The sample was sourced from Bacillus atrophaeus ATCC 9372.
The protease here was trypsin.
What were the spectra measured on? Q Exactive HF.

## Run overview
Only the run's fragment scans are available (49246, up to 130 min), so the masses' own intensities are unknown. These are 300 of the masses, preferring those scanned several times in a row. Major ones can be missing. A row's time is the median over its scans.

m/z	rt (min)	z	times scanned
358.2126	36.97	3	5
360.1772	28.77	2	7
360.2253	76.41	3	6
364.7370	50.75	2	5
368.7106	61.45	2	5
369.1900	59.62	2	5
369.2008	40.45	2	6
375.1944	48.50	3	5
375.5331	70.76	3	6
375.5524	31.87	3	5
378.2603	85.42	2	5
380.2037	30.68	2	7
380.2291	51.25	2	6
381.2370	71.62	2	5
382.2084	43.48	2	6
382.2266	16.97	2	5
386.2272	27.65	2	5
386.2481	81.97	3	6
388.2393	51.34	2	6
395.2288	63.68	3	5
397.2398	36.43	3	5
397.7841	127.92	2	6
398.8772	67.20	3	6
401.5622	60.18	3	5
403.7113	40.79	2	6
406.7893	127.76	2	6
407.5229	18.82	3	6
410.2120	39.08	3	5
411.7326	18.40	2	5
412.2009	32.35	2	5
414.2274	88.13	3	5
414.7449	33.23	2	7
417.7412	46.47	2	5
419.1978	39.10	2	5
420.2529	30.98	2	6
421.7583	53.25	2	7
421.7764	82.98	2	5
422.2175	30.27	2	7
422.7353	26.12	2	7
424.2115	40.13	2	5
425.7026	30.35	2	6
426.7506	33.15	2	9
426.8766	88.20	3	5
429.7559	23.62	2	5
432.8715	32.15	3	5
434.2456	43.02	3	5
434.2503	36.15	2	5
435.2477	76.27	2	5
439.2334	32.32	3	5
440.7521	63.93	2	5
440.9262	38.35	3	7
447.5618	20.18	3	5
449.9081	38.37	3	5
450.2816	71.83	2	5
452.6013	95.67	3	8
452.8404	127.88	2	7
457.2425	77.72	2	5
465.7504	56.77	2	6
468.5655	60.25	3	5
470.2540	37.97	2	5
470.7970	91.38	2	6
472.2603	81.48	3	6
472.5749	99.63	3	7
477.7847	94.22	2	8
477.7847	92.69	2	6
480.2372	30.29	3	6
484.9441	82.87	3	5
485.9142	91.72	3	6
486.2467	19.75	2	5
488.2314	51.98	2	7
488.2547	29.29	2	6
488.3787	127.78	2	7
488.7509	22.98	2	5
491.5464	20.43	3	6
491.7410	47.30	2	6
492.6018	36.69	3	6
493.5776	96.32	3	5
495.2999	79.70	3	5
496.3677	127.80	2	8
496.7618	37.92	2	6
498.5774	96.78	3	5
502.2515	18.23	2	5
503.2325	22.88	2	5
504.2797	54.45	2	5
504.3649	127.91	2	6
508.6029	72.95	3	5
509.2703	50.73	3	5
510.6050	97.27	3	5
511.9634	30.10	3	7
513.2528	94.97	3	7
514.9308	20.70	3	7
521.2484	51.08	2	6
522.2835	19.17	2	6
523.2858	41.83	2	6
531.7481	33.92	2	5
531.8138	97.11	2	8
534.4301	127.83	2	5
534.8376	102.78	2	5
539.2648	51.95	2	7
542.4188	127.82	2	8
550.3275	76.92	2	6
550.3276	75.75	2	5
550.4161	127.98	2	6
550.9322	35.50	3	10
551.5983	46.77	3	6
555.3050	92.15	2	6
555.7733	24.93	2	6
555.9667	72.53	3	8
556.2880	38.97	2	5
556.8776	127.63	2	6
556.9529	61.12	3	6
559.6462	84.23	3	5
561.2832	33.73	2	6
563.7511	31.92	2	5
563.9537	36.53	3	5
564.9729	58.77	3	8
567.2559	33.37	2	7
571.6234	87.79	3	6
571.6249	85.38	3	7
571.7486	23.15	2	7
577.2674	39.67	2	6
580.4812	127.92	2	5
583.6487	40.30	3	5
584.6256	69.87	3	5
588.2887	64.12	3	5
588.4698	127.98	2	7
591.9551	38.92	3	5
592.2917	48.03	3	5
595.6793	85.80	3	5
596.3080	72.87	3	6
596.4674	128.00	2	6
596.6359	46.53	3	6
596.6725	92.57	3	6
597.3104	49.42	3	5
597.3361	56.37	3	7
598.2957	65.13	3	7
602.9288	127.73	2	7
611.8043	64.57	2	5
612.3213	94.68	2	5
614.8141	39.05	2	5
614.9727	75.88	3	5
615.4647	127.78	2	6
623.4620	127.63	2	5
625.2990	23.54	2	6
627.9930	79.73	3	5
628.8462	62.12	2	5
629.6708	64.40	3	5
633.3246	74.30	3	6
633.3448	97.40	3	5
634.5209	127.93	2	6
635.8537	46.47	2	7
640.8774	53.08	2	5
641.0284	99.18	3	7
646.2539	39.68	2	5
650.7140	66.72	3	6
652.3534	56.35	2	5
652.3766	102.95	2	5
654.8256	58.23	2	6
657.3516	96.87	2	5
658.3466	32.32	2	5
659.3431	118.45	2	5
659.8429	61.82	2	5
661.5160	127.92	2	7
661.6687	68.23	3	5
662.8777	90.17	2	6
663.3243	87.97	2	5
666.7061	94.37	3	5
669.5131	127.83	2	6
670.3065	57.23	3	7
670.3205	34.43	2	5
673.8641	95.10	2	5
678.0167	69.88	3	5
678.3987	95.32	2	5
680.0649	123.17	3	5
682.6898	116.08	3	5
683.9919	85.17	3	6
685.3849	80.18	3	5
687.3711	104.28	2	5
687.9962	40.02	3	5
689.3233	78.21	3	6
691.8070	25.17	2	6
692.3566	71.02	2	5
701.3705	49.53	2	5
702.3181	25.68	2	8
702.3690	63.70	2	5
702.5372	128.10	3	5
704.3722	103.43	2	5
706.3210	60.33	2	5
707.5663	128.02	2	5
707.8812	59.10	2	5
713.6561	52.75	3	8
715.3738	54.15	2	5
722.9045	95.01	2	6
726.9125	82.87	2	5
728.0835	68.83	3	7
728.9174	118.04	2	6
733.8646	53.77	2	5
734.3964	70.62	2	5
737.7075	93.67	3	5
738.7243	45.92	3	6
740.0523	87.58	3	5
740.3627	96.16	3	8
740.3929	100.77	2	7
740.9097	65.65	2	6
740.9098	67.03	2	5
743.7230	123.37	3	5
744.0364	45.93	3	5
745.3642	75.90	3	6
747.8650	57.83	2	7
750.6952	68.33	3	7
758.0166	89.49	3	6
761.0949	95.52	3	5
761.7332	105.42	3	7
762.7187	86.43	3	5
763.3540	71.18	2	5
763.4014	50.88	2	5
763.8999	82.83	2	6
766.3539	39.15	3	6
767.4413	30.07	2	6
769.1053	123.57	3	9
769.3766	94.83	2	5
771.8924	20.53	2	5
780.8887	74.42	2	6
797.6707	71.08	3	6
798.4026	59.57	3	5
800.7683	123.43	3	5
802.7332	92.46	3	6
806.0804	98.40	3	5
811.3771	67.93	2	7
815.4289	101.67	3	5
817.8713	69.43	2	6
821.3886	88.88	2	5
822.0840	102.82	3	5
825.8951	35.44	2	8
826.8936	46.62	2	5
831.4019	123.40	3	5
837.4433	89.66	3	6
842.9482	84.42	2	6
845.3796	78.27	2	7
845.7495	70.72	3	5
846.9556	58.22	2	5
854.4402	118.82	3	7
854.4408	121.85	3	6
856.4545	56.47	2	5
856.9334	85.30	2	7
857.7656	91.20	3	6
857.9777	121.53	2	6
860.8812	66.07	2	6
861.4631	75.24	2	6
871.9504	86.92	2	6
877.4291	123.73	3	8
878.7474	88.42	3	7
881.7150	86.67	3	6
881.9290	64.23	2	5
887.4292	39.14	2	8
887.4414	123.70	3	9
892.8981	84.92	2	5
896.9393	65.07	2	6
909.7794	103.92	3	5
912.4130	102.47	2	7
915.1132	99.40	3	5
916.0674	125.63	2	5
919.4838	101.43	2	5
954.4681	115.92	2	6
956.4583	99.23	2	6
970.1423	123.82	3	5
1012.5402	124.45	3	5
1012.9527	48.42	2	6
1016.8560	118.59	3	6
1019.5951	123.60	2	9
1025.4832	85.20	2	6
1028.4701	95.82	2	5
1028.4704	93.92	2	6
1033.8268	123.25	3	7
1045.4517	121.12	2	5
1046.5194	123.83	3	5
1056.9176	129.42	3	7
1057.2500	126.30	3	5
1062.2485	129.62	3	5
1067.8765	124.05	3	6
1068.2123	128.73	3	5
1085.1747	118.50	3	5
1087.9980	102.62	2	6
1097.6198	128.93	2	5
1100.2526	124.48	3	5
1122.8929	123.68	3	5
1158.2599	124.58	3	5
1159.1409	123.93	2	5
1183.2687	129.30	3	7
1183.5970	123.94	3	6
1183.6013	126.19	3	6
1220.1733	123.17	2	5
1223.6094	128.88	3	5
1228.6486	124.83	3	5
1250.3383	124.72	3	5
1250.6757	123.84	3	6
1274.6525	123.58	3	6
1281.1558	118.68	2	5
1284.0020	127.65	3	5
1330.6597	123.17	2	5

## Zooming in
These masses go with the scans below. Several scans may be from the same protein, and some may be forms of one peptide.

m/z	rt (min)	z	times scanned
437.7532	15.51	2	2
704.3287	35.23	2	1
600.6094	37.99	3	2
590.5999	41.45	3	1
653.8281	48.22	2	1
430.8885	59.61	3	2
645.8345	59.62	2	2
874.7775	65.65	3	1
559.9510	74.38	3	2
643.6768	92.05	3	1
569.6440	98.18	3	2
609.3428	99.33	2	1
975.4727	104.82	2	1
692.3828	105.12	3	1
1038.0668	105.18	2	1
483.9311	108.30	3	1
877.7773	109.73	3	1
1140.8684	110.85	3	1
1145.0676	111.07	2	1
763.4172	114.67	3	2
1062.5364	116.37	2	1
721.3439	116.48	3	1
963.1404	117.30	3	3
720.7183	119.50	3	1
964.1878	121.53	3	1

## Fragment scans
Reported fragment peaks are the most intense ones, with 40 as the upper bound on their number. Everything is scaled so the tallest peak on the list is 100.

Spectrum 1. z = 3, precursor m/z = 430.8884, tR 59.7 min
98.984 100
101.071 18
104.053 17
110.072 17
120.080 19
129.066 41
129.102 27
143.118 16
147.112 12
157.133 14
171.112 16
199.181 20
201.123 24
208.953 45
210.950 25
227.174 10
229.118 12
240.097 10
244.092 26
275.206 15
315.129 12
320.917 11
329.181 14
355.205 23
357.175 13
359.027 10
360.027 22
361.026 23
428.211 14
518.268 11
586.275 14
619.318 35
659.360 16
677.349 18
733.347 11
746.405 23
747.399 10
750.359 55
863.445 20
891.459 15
Ranked matches:
#1 AGADLIMTYHAK 99%
Peak assignments:
m/z 750.359: y6
m/z 129.066: b2
m/z 619.318: y5
m/z 129.102: y1-H2O
m/z 244.092: internal GAD
m/z 201.123: y2-NH3
m/z 355.205: y3
m/z 863.445: y7
m/z 101.071: a2
m/z 104.053: M immonium
m/z 110.072: H immonium
m/z 428.211: b5
m/z 357.175: internal GADL
m/z 315.129: b4
m/z 147.112: y1
m/z 518.268: y4

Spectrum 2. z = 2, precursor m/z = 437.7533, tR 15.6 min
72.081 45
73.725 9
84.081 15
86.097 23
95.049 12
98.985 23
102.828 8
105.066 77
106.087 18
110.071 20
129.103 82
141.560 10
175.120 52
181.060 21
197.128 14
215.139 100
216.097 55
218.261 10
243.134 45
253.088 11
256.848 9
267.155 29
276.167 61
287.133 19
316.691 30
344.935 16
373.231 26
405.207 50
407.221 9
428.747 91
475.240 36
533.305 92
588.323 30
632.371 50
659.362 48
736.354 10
Ranked matches:
#1 ELVKETR 99%
Peak assignments:
m/z 215.139: a2
m/z 533.305: y4
m/z 428.747: prec-H2O 2+
m/z 276.167: y2
m/z 175.120: y1
m/z 405.207: y3
m/z 632.371: y5
m/z 243.134: b2
m/z 72.081: V immonium
m/z 316.691: y5 2+
m/z 267.155: y4 2+
m/z 373.231: y6 2+
m/z 86.097: L/I immonium
m/z 84.081: K-NH3 immonium
Probable second peptide in the scan: SQAIYHR (2+), giving b2 216.097, b3 287.133, y3 475.240, y4 588.323, y5 659.362

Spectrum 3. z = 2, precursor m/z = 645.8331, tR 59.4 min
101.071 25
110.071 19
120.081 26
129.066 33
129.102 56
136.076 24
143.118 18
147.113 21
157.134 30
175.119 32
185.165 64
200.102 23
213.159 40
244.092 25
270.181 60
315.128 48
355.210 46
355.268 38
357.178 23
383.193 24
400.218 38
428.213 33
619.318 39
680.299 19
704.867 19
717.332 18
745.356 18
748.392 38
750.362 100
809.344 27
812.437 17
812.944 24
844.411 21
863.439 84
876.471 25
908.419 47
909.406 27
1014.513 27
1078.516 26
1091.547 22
The same neutral mass as scan 1, at another charge and at about the same time. The peaks in common include scan 1's b2, b4, b5, y1, y3, y5, y6 and y7.
Ranked matches:
#1 AGADLIMTYHAK 90%
Peak assignments:
m/z 750.362: y6
m/z 863.439: y7
m/z 129.102: y1-H2O
m/z 315.128: b4
m/z 355.210: y3
m/z 619.318: y5
m/z 400.218: a5
m/z 428.213: b5
m/z 129.066: b2
m/z 101.071: a2
m/z 244.092: internal GAD
m/z 136.076: Y immonium
m/z 200.102: b3
m/z 357.178: internal GADL
m/z 1091.547: y9
m/z 147.113: y1
m/z 110.071: H immonium

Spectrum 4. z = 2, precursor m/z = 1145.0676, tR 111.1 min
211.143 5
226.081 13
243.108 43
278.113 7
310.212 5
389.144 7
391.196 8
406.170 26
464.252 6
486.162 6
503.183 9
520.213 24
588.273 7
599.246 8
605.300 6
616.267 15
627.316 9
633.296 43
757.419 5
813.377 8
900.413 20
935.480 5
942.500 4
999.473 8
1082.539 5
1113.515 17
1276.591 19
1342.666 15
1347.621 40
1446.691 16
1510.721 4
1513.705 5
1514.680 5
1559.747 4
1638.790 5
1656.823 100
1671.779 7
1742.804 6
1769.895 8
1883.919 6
Ranked matches:
#1 NQYNLPLVAYNVSGEYSMVK 99%
Peak assignments:
m/z 1656.823: y15
m/z 243.108: b2
m/z 633.296: b5
m/z 1347.621: y12
m/z 406.170: b3
m/z 520.213: b4
m/z 900.413: y8
m/z 1276.591: y11
m/z 1113.515: y10
m/z 1446.691: y13
m/z 616.267: b5-NH3
m/z 226.081: b2-NH3
m/z 627.316: y5
m/z 503.183: b4-NH3
m/z 999.473: y9
m/z 391.196: internal YNL
m/z 813.377: y7
m/z 1769.895: y16
m/z 278.113: internal YN
m/z 389.144: b3-NH3
m/z 605.300: a5
m/z 464.252: y4
m/z 211.143: internal LP
m/z 310.212: internal PLV
m/z 942.500: b8

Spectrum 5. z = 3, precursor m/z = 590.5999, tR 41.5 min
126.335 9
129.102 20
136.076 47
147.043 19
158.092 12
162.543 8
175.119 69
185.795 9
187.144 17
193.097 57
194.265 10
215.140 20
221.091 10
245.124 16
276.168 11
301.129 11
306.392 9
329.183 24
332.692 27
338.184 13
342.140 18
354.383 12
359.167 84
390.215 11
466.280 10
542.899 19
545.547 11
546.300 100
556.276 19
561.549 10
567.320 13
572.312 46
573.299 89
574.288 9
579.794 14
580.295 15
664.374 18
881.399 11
Ranked matches: none found

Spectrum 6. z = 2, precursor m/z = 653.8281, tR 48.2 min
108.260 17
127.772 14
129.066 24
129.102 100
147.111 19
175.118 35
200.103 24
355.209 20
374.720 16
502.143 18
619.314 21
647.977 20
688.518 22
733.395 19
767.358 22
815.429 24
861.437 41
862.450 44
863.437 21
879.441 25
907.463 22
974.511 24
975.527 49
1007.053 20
Relative to scan 3, this peptide measures about 15.99 Da heavier. Recurring here: scan 3's b2, b3, y1, y3 and y5. Shifted by that mass: that scan's y7 to 879.441.
Ranked matches:
#1 AGADLIM[Oxidation]TYHAK 99%
Peak assignments:
m/z 129.102: y1-H2O
m/z 861.437: y7-H2O
m/z 879.441: y7
m/z 129.066: b2
m/z 200.103: b3
m/z 974.511: y8-H2O
m/z 619.314: y5
m/z 355.209: y3
m/z 147.111: y1

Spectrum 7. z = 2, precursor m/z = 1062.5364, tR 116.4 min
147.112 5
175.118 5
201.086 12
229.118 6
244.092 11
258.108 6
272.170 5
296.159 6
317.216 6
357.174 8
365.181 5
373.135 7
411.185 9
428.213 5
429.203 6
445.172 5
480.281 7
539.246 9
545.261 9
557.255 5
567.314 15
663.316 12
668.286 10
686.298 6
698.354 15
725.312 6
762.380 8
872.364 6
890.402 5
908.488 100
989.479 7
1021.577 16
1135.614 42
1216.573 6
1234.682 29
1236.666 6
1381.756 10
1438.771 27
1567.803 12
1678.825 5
Ranked matches:
#1 EALDQEGFVNIPIMSYAVK 99%
Peak assignments:
m/z 908.488: y8
m/z 1135.614: y10
m/z 1234.682: y11
m/z 1438.771: y13
m/z 1021.577: y9
m/z 698.354: y6
m/z 567.314: y5
m/z 663.316: internal PIMSYA
m/z 1567.803: y14
m/z 201.086: b2
m/z 244.092: internal DQ
m/z 668.286: b6-H2O
m/z 1381.756: y12
m/z 411.185: b4-H2O
m/z 539.246: b5-H2O
m/z 357.174: internal LDQ
m/z 480.281: y4
m/z 373.135: internal DQE
m/z 725.312: b7-H2O
m/z 258.108: internal QE
m/z 872.364: b8-H2O
m/z 1216.573: b11
m/z 317.216: y3
m/z 429.203: b4
m/z 296.159: b3-H2O
m/z 686.298: b6
m/z 229.118: internal LD
m/z 147.112: y1
m/z 557.255: b5
m/z 428.213: internal ALDQ
m/z 1678.825: y15-NH3

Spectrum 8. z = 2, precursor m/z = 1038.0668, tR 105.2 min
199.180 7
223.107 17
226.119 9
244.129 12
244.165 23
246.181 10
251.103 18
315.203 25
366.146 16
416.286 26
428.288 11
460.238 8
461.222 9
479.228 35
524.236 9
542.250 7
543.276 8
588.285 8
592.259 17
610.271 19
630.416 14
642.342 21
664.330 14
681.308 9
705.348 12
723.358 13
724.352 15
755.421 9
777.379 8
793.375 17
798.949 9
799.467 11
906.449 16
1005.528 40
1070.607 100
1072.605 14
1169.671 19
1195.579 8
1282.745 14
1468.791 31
Ranked matches:
#1 SYIDKGELVPDEVTIGIVK 99%
Peak assignments:
m/z 1070.607: y10
m/z 1005.528: b9
m/z 416.286: y4
m/z 1169.671: y11
m/z 251.103: b2
m/z 793.375: b7
m/z 223.107: a2
m/z 906.449: b8
m/z 1282.745: y12
m/z 630.416: y6
m/z 664.330: b6
m/z 723.358: b13 2+
m/z 244.129: internal DK
m/z 246.181: y2
m/z 798.949: y15 2+
m/z 543.276: b10-NH3 2+

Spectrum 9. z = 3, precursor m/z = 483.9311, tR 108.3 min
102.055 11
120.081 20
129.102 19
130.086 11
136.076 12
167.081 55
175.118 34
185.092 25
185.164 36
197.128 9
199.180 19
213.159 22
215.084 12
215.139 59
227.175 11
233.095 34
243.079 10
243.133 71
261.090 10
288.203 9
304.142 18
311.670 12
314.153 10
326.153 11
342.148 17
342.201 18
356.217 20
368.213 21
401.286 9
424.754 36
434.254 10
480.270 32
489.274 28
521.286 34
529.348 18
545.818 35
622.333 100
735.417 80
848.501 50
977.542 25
Ranked matches:
#1 EMVLEILTSMKR 99%
Peak assignments:
m/z 622.333: y5
m/z 735.417: y6
m/z 243.133: internal LE
m/z 215.139: internal LT
m/z 848.501: y7
m/z 185.164: internal VL-CO
m/z 424.754: y7 2+
m/z 545.818: y9 2+
m/z 521.286: y4
m/z 175.118: y1
m/z 233.095: a2
m/z 480.270: y8-H2O 2+
m/z 489.274: y8 2+
m/z 977.542: y8
m/z 213.159: internal VL
m/z 368.213: y6 2+
m/z 356.217: internal LEI
m/z 199.180: internal IL-CO
m/z 342.201: internal VLE
m/z 342.148: b3-H2O
m/z 311.670: y5 2+
m/z 102.055: a1
m/z 227.175: internal IL
m/z 243.079: b2-H2O
m/z 261.090: b2
m/z 434.254: y3
m/z 197.128: internal LT-H2O

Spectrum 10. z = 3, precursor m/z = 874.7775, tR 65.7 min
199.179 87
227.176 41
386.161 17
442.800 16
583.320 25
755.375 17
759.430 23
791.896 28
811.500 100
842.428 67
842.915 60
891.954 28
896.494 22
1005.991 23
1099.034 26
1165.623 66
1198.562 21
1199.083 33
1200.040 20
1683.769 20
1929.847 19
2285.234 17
Ranked matches:
#1 IIAEGQNNVTTSNDPTAHAEVTAIR 90%
Peak assignments:
m/z 199.179: a2
m/z 842.428: y16 2+
m/z 1165.623: y11
m/z 227.176: b2
m/z 791.896: y15 2+
m/z 891.954: y17 2+
m/z 583.320: y11 2+
m/z 1005.991: y19 2+
m/z 759.430: y7
m/z 896.494: y8
m/z 1198.562: y23 2+

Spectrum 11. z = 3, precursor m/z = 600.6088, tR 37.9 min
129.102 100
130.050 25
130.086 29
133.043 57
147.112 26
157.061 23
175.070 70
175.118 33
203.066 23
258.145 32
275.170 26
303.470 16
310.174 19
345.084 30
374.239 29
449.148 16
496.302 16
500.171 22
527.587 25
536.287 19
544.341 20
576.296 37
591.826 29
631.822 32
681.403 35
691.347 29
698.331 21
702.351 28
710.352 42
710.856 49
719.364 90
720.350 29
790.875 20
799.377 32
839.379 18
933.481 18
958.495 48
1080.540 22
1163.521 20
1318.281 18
Ranked matches:
#1 DSC[Carbamidomethyl]GTQAFHDHGIVQK 99%
Peak assignments:
m/z 129.102: y1-H2O
m/z 719.364: y13 2+
m/z 175.070: a2
m/z 133.043: C(cam) immonium
m/z 710.856: y13-NH3 2+
m/z 710.352: y13-H2O 2+
m/z 576.296: y10 2+
m/z 681.403: y6
m/z 258.145: y2-NH3
m/z 631.822: y11-NH3 2+
m/z 799.377: y14 2+
m/z 345.084: b3-H2O
m/z 374.239: y3
m/z 130.086: y1-NH3
m/z 147.112: y1
m/z 275.170: y2
m/z 203.066: b2
m/z 1080.540: y9
m/z 544.341: y5
m/z 790.875: y14-NH3 2+
m/z 933.481: y8

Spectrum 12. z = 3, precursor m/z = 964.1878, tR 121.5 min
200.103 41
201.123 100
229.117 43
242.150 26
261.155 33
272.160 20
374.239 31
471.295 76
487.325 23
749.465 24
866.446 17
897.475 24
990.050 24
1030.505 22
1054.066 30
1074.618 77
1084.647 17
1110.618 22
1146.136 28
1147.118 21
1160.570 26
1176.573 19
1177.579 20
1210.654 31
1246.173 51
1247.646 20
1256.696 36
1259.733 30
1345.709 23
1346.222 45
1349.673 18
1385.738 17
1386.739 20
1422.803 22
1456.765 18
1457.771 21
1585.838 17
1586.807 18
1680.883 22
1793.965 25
Ranked matches:
#1 TVAQAEALEAILEEYGKPIDYVINIK 99%
Peak assignments:
m/z 201.123: b2
m/z 1074.618: y9
m/z 1246.173: y22 2+
m/z 1346.222: y24 2+ 13C
m/z 229.117: internal ID
m/z 200.103: internal AQ
m/z 374.239: y3
m/z 1210.654: b12
m/z 1259.733: y11
m/z 1054.066: y18 2+
m/z 1146.136: y20 2+
m/z 1793.965: y15
m/z 749.465: y6
m/z 897.475: y15 2+
m/z 1345.709: y24 2+
m/z 487.325: y4
m/z 1422.803: y12
m/z 1680.883: y14
m/z 1110.618: y19 2+
m/z 272.160: b3
m/z 1386.739: y25-NH3 2+

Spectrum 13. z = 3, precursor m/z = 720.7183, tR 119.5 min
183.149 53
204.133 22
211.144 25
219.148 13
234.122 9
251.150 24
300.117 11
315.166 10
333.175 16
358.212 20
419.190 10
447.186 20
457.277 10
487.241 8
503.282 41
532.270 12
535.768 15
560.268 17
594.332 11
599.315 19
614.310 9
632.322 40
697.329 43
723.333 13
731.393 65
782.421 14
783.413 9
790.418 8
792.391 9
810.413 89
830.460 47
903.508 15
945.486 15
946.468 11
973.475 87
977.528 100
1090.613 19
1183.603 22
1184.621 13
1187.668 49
Ranked matches:
#1 LHPSDFIYPIFVVEGLEGK 99%
Peak assignments:
m/z 977.528: y9
m/z 810.413: b7
m/z 973.475: b8
m/z 731.393: y7
m/z 183.149: internal PI-CO
m/z 1187.668: y11
m/z 830.460: y8
m/z 697.329: b6
m/z 503.282: y5
m/z 632.322: y6
m/z 211.144: internal PI
m/z 251.150: b2
m/z 1183.603: b10
m/z 204.133: y2
m/z 447.186: internal PSDF
m/z 358.212: internal PIF
m/z 1090.613: y10
m/z 560.268: internal PSDFI
m/z 333.175: y3
m/z 945.486: a8
m/z 535.768: b9 2+
m/z 782.421: a7
m/z 723.333: internal PSDFIY
m/z 594.332: y11 2+
m/z 300.117: internal PSD
m/z 315.166: y3-H2O
m/z 457.277: internal PIFV
m/z 614.310: y6-H2O
m/z 487.241: b8 2+

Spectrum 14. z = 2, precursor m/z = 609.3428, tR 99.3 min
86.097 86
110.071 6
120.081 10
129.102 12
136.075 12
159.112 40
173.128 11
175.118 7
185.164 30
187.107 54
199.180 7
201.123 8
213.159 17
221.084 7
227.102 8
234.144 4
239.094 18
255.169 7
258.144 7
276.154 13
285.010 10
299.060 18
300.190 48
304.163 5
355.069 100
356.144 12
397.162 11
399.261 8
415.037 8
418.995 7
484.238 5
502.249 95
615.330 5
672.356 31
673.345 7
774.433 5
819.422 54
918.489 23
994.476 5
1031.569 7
Ranked matches:
#1 SVIVFGIPEEK 99%
Peak assignments:
m/z 502.249: y4
m/z 86.097: L/I immonium
m/z 187.107: b2
m/z 819.422: y7
m/z 300.190: b3
m/z 159.112: a2
m/z 672.356: y6
m/z 185.164: internal VI-CO
m/z 918.489: y8
m/z 213.159: internal VI
m/z 276.154: y2
m/z 129.102: y1-H2O
m/z 356.144: internal PEE
m/z 120.081: F immonium
m/z 227.102: internal PE
m/z 399.261: b4
m/z 1031.569: y9
m/z 258.144: y2-H2O
m/z 304.163: internal VFG
m/z 484.238: y4-H2O
m/z 615.330: y5

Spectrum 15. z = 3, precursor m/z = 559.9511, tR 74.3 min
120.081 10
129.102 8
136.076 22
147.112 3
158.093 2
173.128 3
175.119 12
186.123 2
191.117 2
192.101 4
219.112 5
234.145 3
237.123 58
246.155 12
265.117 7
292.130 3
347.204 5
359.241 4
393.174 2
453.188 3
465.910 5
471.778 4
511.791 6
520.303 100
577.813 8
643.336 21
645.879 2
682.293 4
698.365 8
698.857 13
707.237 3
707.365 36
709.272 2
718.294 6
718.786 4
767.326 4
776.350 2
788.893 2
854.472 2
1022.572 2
Ranked matches:
#1 TYQMDPANRLEALR 99%
Peak assignments:
m/z 520.303: y9 2+
m/z 237.123: a2
m/z 707.365: y12 2+
m/z 136.076: Y immonium
m/z 643.336: y11 2+
m/z 698.857: y12-NH3 2+
m/z 175.119: y1
m/z 577.813: y10 2+
m/z 698.365: y12-H2O 2+
m/z 265.117: b2
m/z 511.791: y9-NH3 2+
m/z 718.294: b6-H2O
m/z 359.241: y3
m/z 471.778: y8 2+
m/z 292.130: internal YQ
m/z 1022.572: y9-NH3
m/z 788.893: y13 2+
m/z 393.174: b3
m/z 854.472: y7-NH3
m/z 158.093: y1-NH3

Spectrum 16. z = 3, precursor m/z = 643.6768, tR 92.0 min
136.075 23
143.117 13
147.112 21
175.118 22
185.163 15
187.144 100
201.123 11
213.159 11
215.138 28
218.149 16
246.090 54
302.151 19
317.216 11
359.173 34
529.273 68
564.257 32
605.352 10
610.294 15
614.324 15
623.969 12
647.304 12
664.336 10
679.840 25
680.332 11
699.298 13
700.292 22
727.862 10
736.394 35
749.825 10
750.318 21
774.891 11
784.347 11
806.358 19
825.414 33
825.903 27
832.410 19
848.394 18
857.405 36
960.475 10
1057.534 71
Ranked matches:
#1 MNLVLMGLPGAGKGTQGER 90%
Peak assignments:
m/z 1057.534: y11
m/z 529.273: y11 2+
m/z 246.090: b2
m/z 736.394: y15 2+
m/z 359.173: b3
m/z 679.840: y14 2+
m/z 175.118: y1
m/z 302.151: internal LMG
m/z 614.324: y13 2+
m/z 647.304: y6
m/z 960.475: y10
m/z 727.862: y15-NH3 2+

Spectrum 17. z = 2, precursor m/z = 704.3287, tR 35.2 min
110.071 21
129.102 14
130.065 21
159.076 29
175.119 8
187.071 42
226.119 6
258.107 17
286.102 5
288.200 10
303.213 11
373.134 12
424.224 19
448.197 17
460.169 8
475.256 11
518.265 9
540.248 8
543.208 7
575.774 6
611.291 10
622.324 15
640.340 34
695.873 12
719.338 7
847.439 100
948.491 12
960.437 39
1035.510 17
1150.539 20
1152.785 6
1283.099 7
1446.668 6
Ranked matches:
#1 DAADSTPQFGDRK 99%
Peak assignments:
m/z 847.439: y7
m/z 187.071: b2
m/z 159.076: a2
m/z 1150.539: y10
m/z 424.224: y7 2+
m/z 1035.510: y9
m/z 258.107: b3
m/z 622.324: y5
m/z 129.102: y1-H2O
m/z 948.491: y8
m/z 373.134: b4
m/z 475.256: y4
m/z 303.213: y2
m/z 611.291: y11 2+
m/z 518.265: y9 2+
m/z 460.169: b5
m/z 543.208: b6-H2O
m/z 575.774: y10 2+
m/z 226.119: internal PQ

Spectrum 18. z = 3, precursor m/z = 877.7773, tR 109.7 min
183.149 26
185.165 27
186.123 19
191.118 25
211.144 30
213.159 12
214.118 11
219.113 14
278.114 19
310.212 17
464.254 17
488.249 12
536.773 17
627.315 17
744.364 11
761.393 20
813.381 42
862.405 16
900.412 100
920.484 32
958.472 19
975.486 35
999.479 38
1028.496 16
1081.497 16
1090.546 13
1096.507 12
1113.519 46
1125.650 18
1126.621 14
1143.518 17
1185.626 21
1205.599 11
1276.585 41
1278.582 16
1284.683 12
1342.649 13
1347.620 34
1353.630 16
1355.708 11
Against scan 4, the neutral mass is about 342.19 Da heavier. The peaks in common include that scan's y4, y5, y7, y8, y9, y10, y11 and y12. Shifted by that mass: that scan's b4 to 862.405 (b7 here), b5 to 975.486 (b8 here), b8 to 1284.683 (b11 here).
Ranked matches:
#1 DVKNQYNLPLVAYNVSGEYSMVK 99%
Peak assignments:
m/z 900.412: y8
m/z 1113.519: y10
m/z 813.381: y7
m/z 1276.585: y11
m/z 999.479: y9
m/z 975.486: b8
m/z 1347.620: y12
m/z 211.144: internal LP
m/z 185.165: internal LV-CO
m/z 183.149: internal LP-CO
m/z 1185.626: b10
m/z 186.123: internal NV-CO
m/z 958.472: b8-NH3
m/z 278.114: internal YN
m/z 310.212: internal PLV
m/z 627.315: y5
m/z 536.773: b9 2+
m/z 464.254: y4
m/z 862.405: b7
m/z 1096.507: y10-NH3
m/z 1284.683: b11
m/z 213.159: internal LV
m/z 488.249: b8 2+
m/z 214.118: internal NV
m/z 1355.708: b12

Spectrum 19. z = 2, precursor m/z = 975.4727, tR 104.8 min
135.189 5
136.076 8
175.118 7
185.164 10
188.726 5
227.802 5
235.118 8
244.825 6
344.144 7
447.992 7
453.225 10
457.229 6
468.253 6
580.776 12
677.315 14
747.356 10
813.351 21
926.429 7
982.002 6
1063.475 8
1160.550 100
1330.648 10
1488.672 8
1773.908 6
Ranked matches:
#1 IVEDYGIPHISTGDMFR 99%
Peak assignments:
m/z 1160.550: y10
m/z 813.351: y7
m/z 677.315: b6
m/z 580.776: y10 2+
m/z 1330.648: y12
m/z 453.225: y3
m/z 747.356: y13 2+
m/z 185.164: a2
m/z 235.118: internal PH
m/z 136.076: Y immonium
m/z 1063.475: y9
m/z 175.118: y1
m/z 926.429: y8
m/z 344.144: internal VED
m/z 457.229: b4

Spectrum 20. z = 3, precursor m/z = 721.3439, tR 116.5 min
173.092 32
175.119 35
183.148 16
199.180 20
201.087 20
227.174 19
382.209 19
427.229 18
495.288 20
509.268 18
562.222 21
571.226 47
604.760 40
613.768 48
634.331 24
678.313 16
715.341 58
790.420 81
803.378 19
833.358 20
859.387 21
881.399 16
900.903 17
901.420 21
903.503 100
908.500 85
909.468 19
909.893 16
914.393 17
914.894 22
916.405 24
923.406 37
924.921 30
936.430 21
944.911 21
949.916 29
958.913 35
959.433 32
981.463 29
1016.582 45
Ranked matches: unknown

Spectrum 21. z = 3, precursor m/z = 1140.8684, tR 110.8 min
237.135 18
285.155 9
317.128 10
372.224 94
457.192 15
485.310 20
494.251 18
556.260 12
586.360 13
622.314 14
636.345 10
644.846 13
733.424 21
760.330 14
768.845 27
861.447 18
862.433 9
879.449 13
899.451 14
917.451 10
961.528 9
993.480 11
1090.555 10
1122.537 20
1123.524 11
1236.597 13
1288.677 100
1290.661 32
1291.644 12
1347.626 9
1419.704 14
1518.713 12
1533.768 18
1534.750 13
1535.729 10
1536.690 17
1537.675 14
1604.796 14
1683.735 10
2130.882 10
Ranked matches: no peptide assigned

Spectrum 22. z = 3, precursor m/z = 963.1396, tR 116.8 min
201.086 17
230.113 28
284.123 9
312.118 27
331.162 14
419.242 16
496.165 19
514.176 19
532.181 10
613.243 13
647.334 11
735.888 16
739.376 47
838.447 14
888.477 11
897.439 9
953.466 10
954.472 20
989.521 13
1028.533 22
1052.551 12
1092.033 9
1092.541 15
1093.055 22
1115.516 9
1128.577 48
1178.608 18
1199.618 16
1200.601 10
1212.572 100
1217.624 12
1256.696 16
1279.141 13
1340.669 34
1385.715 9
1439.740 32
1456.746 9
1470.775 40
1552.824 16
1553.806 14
Ranked matches:
#1 EAESDVAEGADFLIVKPSMSYLDIMR with an M+1 precursor 99%
Peak assignments:
m/z 1212.572: y10
m/z 1128.577: y20 2+
m/z 1340.669: y11
m/z 1439.740: y12
m/z 312.118: b3-H2O
m/z 1093.055: y19 2+
m/z 1028.533: y18 2+
m/z 514.176: b5-H2O
m/z 201.086: b2
m/z 1552.824: y13
m/z 419.242: y3
m/z 613.243: b6-H2O
m/z 1279.141: y23 2+
m/z 532.181: b5
m/z 897.439: y7
m/z 1115.516: y9

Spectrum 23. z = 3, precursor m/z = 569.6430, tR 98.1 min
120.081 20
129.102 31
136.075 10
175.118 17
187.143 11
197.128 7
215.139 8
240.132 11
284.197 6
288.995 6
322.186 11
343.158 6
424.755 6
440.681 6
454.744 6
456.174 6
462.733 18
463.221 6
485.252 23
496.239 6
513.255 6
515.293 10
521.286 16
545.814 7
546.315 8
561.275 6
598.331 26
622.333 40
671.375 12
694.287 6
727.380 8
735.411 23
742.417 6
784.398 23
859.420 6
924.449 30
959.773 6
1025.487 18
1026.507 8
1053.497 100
Compared with scan 9, this peptide measures about 257.14 Da heavier. Recurring here: that scan's y1, y4, y5, y6, y7 2+ and y9 2+.
Ranked matches:
#1 EKEMVLEILTSMKR 90%
Peak assignments:
m/z 622.333: y5
m/z 735.411: y6
m/z 175.118: y1
m/z 521.286: y4
m/z 240.132: b2-H2O
m/z 546.315: y9 2+ 13C
m/z 545.814: y9 2+
m/z 859.420: b7
m/z 424.755: y7 2+

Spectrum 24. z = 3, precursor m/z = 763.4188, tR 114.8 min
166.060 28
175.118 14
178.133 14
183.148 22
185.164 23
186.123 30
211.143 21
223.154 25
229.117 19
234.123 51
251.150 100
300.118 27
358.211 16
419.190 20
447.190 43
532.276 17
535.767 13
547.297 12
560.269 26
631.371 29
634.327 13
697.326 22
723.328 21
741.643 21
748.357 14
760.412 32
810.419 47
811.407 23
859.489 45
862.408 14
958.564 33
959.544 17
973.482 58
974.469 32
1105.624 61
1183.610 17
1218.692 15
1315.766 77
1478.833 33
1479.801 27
Relative to scan 13, the neutral mass is about 128.10 Da heavier. The peaks in common include scan 13's b2, b6, b7, b8, b9 2+ and b10. Moved by the same mass: scan 13's y5 to 631.371 (y6 here), y6 to 760.412 (y7 here), y7 to 859.489 (y8 here), y8 to 958.564 (y9 here), y9 to 1105.624 (y10 here).
Ranked matches:
#1 LHPSDFIYPIFVVEGLEGKK 99%
Peak assignments:
m/z 251.150: b2
m/z 1315.766: y12
m/z 1105.624: y10
m/z 973.482: b8
m/z 810.419: b7
m/z 859.489: y8
m/z 447.190: internal PSDF
m/z 1478.833: y13
m/z 958.564: y9
m/z 760.412: y7
m/z 186.123: internal GK
m/z 631.371: y6
m/z 300.118: internal PSD
m/z 560.269: internal PSDFI
m/z 223.154: a2
m/z 697.326: b6
m/z 183.148: internal PI-CO
m/z 723.328: internal PSDFIY
m/z 211.143: internal PI
m/z 229.117: internal VE
m/z 1183.610: b10
m/z 358.211: internal PIF
m/z 1218.692: y11
m/z 535.767: b9 2+

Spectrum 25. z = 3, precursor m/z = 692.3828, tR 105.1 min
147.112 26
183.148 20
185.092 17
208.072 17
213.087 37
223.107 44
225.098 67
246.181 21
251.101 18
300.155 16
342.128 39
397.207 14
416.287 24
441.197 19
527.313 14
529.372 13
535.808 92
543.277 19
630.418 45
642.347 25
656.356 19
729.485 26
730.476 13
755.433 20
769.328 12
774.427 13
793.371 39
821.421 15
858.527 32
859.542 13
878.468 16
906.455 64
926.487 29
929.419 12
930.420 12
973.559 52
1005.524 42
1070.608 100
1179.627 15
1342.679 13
The same neutral mass as scan 8, at another charge and at about the same time. The peaks in common include scan 8's b2, b7, b8, b9, y2, y4, y6 and y10.
Ranked matches:
#1 SYIDKGELVPDEVTIGIVK 99%
Peak assignments:
m/z 1070.608: y10
m/z 535.808: y10 2+
m/z 906.455: b8
m/z 973.559: y9
m/z 630.418: y6
m/z 223.107: a2
m/z 1005.524: b9
m/z 793.371: b7
m/z 342.128: internal PDE
m/z 213.087: internal PD
m/z 858.527: y8
m/z 147.112: y1
m/z 729.485: y7
m/z 416.287: y4
m/z 246.181: y2
m/z 441.197: internal VPDE
m/z 543.277: b10-NH3 2+
m/z 251.101: b2
m/z 185.092: internal PD-CO
m/z 300.155: internal GEL
m/z 821.421: b15-H2O 2+
m/z 529.372: y5

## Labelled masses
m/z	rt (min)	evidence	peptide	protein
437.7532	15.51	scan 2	ELVKETR	Delta-aminolevulinic acid dehydratase (A0ABN3ZBG2)
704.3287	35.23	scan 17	DAADSTPQFGDRK	Delta-aminolevulinic acid dehydratase (A0ABN3ZBG2)
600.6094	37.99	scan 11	DSC[Carbamidomethyl]GTQAFHDHGIVQK	Delta-aminolevulinic acid dehydratase (A0ABN3ZBG2)
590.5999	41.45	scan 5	unlabelled	-
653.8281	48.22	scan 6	AGADLIM[Oxidation]TYHAK	Delta-aminolevulinic acid dehydratase (A0ABN3ZBG2)
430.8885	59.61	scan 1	AGADLIMTYHAK	Delta-aminolevulinic acid dehydratase (A0ABN3ZBG2)
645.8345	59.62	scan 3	AGADLIMTYHAK	Delta-aminolevulinic acid dehydratase (A0ABN3ZBG2)
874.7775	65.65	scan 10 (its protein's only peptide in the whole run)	IIAEGQNNVTTSNDPTAHAEVTAIR	Guanine deaminase (A0ABM5LVC1) (rests on one peptide)
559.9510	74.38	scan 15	TYQMDPANRLEALR	Delta-aminolevulinic acid dehydratase (A0ABN3ZBG2)
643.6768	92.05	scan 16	MNLVLMGLPGAGKGTQGER	adk
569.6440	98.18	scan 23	EKEMVLEILTSMKR	Delta-aminolevulinic acid dehydratase (A0ABN3ZBG2)
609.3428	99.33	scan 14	SVIVFGIPEEK	Delta-aminolevulinic acid dehydratase (A0ABN3ZBG2)
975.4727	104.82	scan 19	IVEDYGIPHISTGDMFR	adk
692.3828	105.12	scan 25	SYIDKGELVPDEVTIGIVK	adk
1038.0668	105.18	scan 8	SYIDKGELVPDEVTIGIVK	adk
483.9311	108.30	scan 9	EMVLEILTSMKR	Delta-aminolevulinic acid dehydratase (A0ABN3ZBG2)
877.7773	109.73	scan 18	DVKNQYNLPLVAYNVSGEYSMVK	Delta-aminolevulinic acid dehydratase (A0ABN3ZBG2)
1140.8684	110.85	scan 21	unlabelled	-
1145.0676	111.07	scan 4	NQYNLPLVAYNVSGEYSMVK	Delta-aminolevulinic acid dehydratase (A0ABN3ZBG2)
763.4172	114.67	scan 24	LHPSDFIYPIFVVEGLEGKK	Delta-aminolevulinic acid dehydratase (A0ABN3ZBG2)
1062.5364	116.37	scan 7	EALDQEGFVNIPIMSYAVK	Delta-aminolevulinic acid dehydratase (A0ABN3ZBG2)
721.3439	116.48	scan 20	unlabelled	-
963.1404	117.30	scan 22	EAESDVAEGADFLIVKPSMSYLDIMR with an M+1 precursor	Delta-aminolevulinic acid dehydratase (A0ABN3ZBG2)
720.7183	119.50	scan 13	LHPSDFIYPIFVVEGLEGK	Delta-aminolevulinic acid dehydratase (A0ABN3ZBG2)
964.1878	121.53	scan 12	TVAQAEALEAILEEYGKPIDYVINIK	adk

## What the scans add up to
- Scans 1, 2, 3, 4, 6, 7, 9, 11, 13, 14, 15, 17, 18, 22, 23 and 24: 14 peptides of Delta-aminolevulinic acid dehydratase (BATR1942_11835, A0ABN3ZBG2). These scans cover residues 19-45, 75-101, 177-195, 206-281 and 291-316 of its 324 residues.
- Scans 8, 12, 16, 19 and 25: 4 peptides of Adenylate kinase (adk, A0ABN3ZL80). These scans cover residues 1-36, 51-69 and 89-114 of its 217 residues.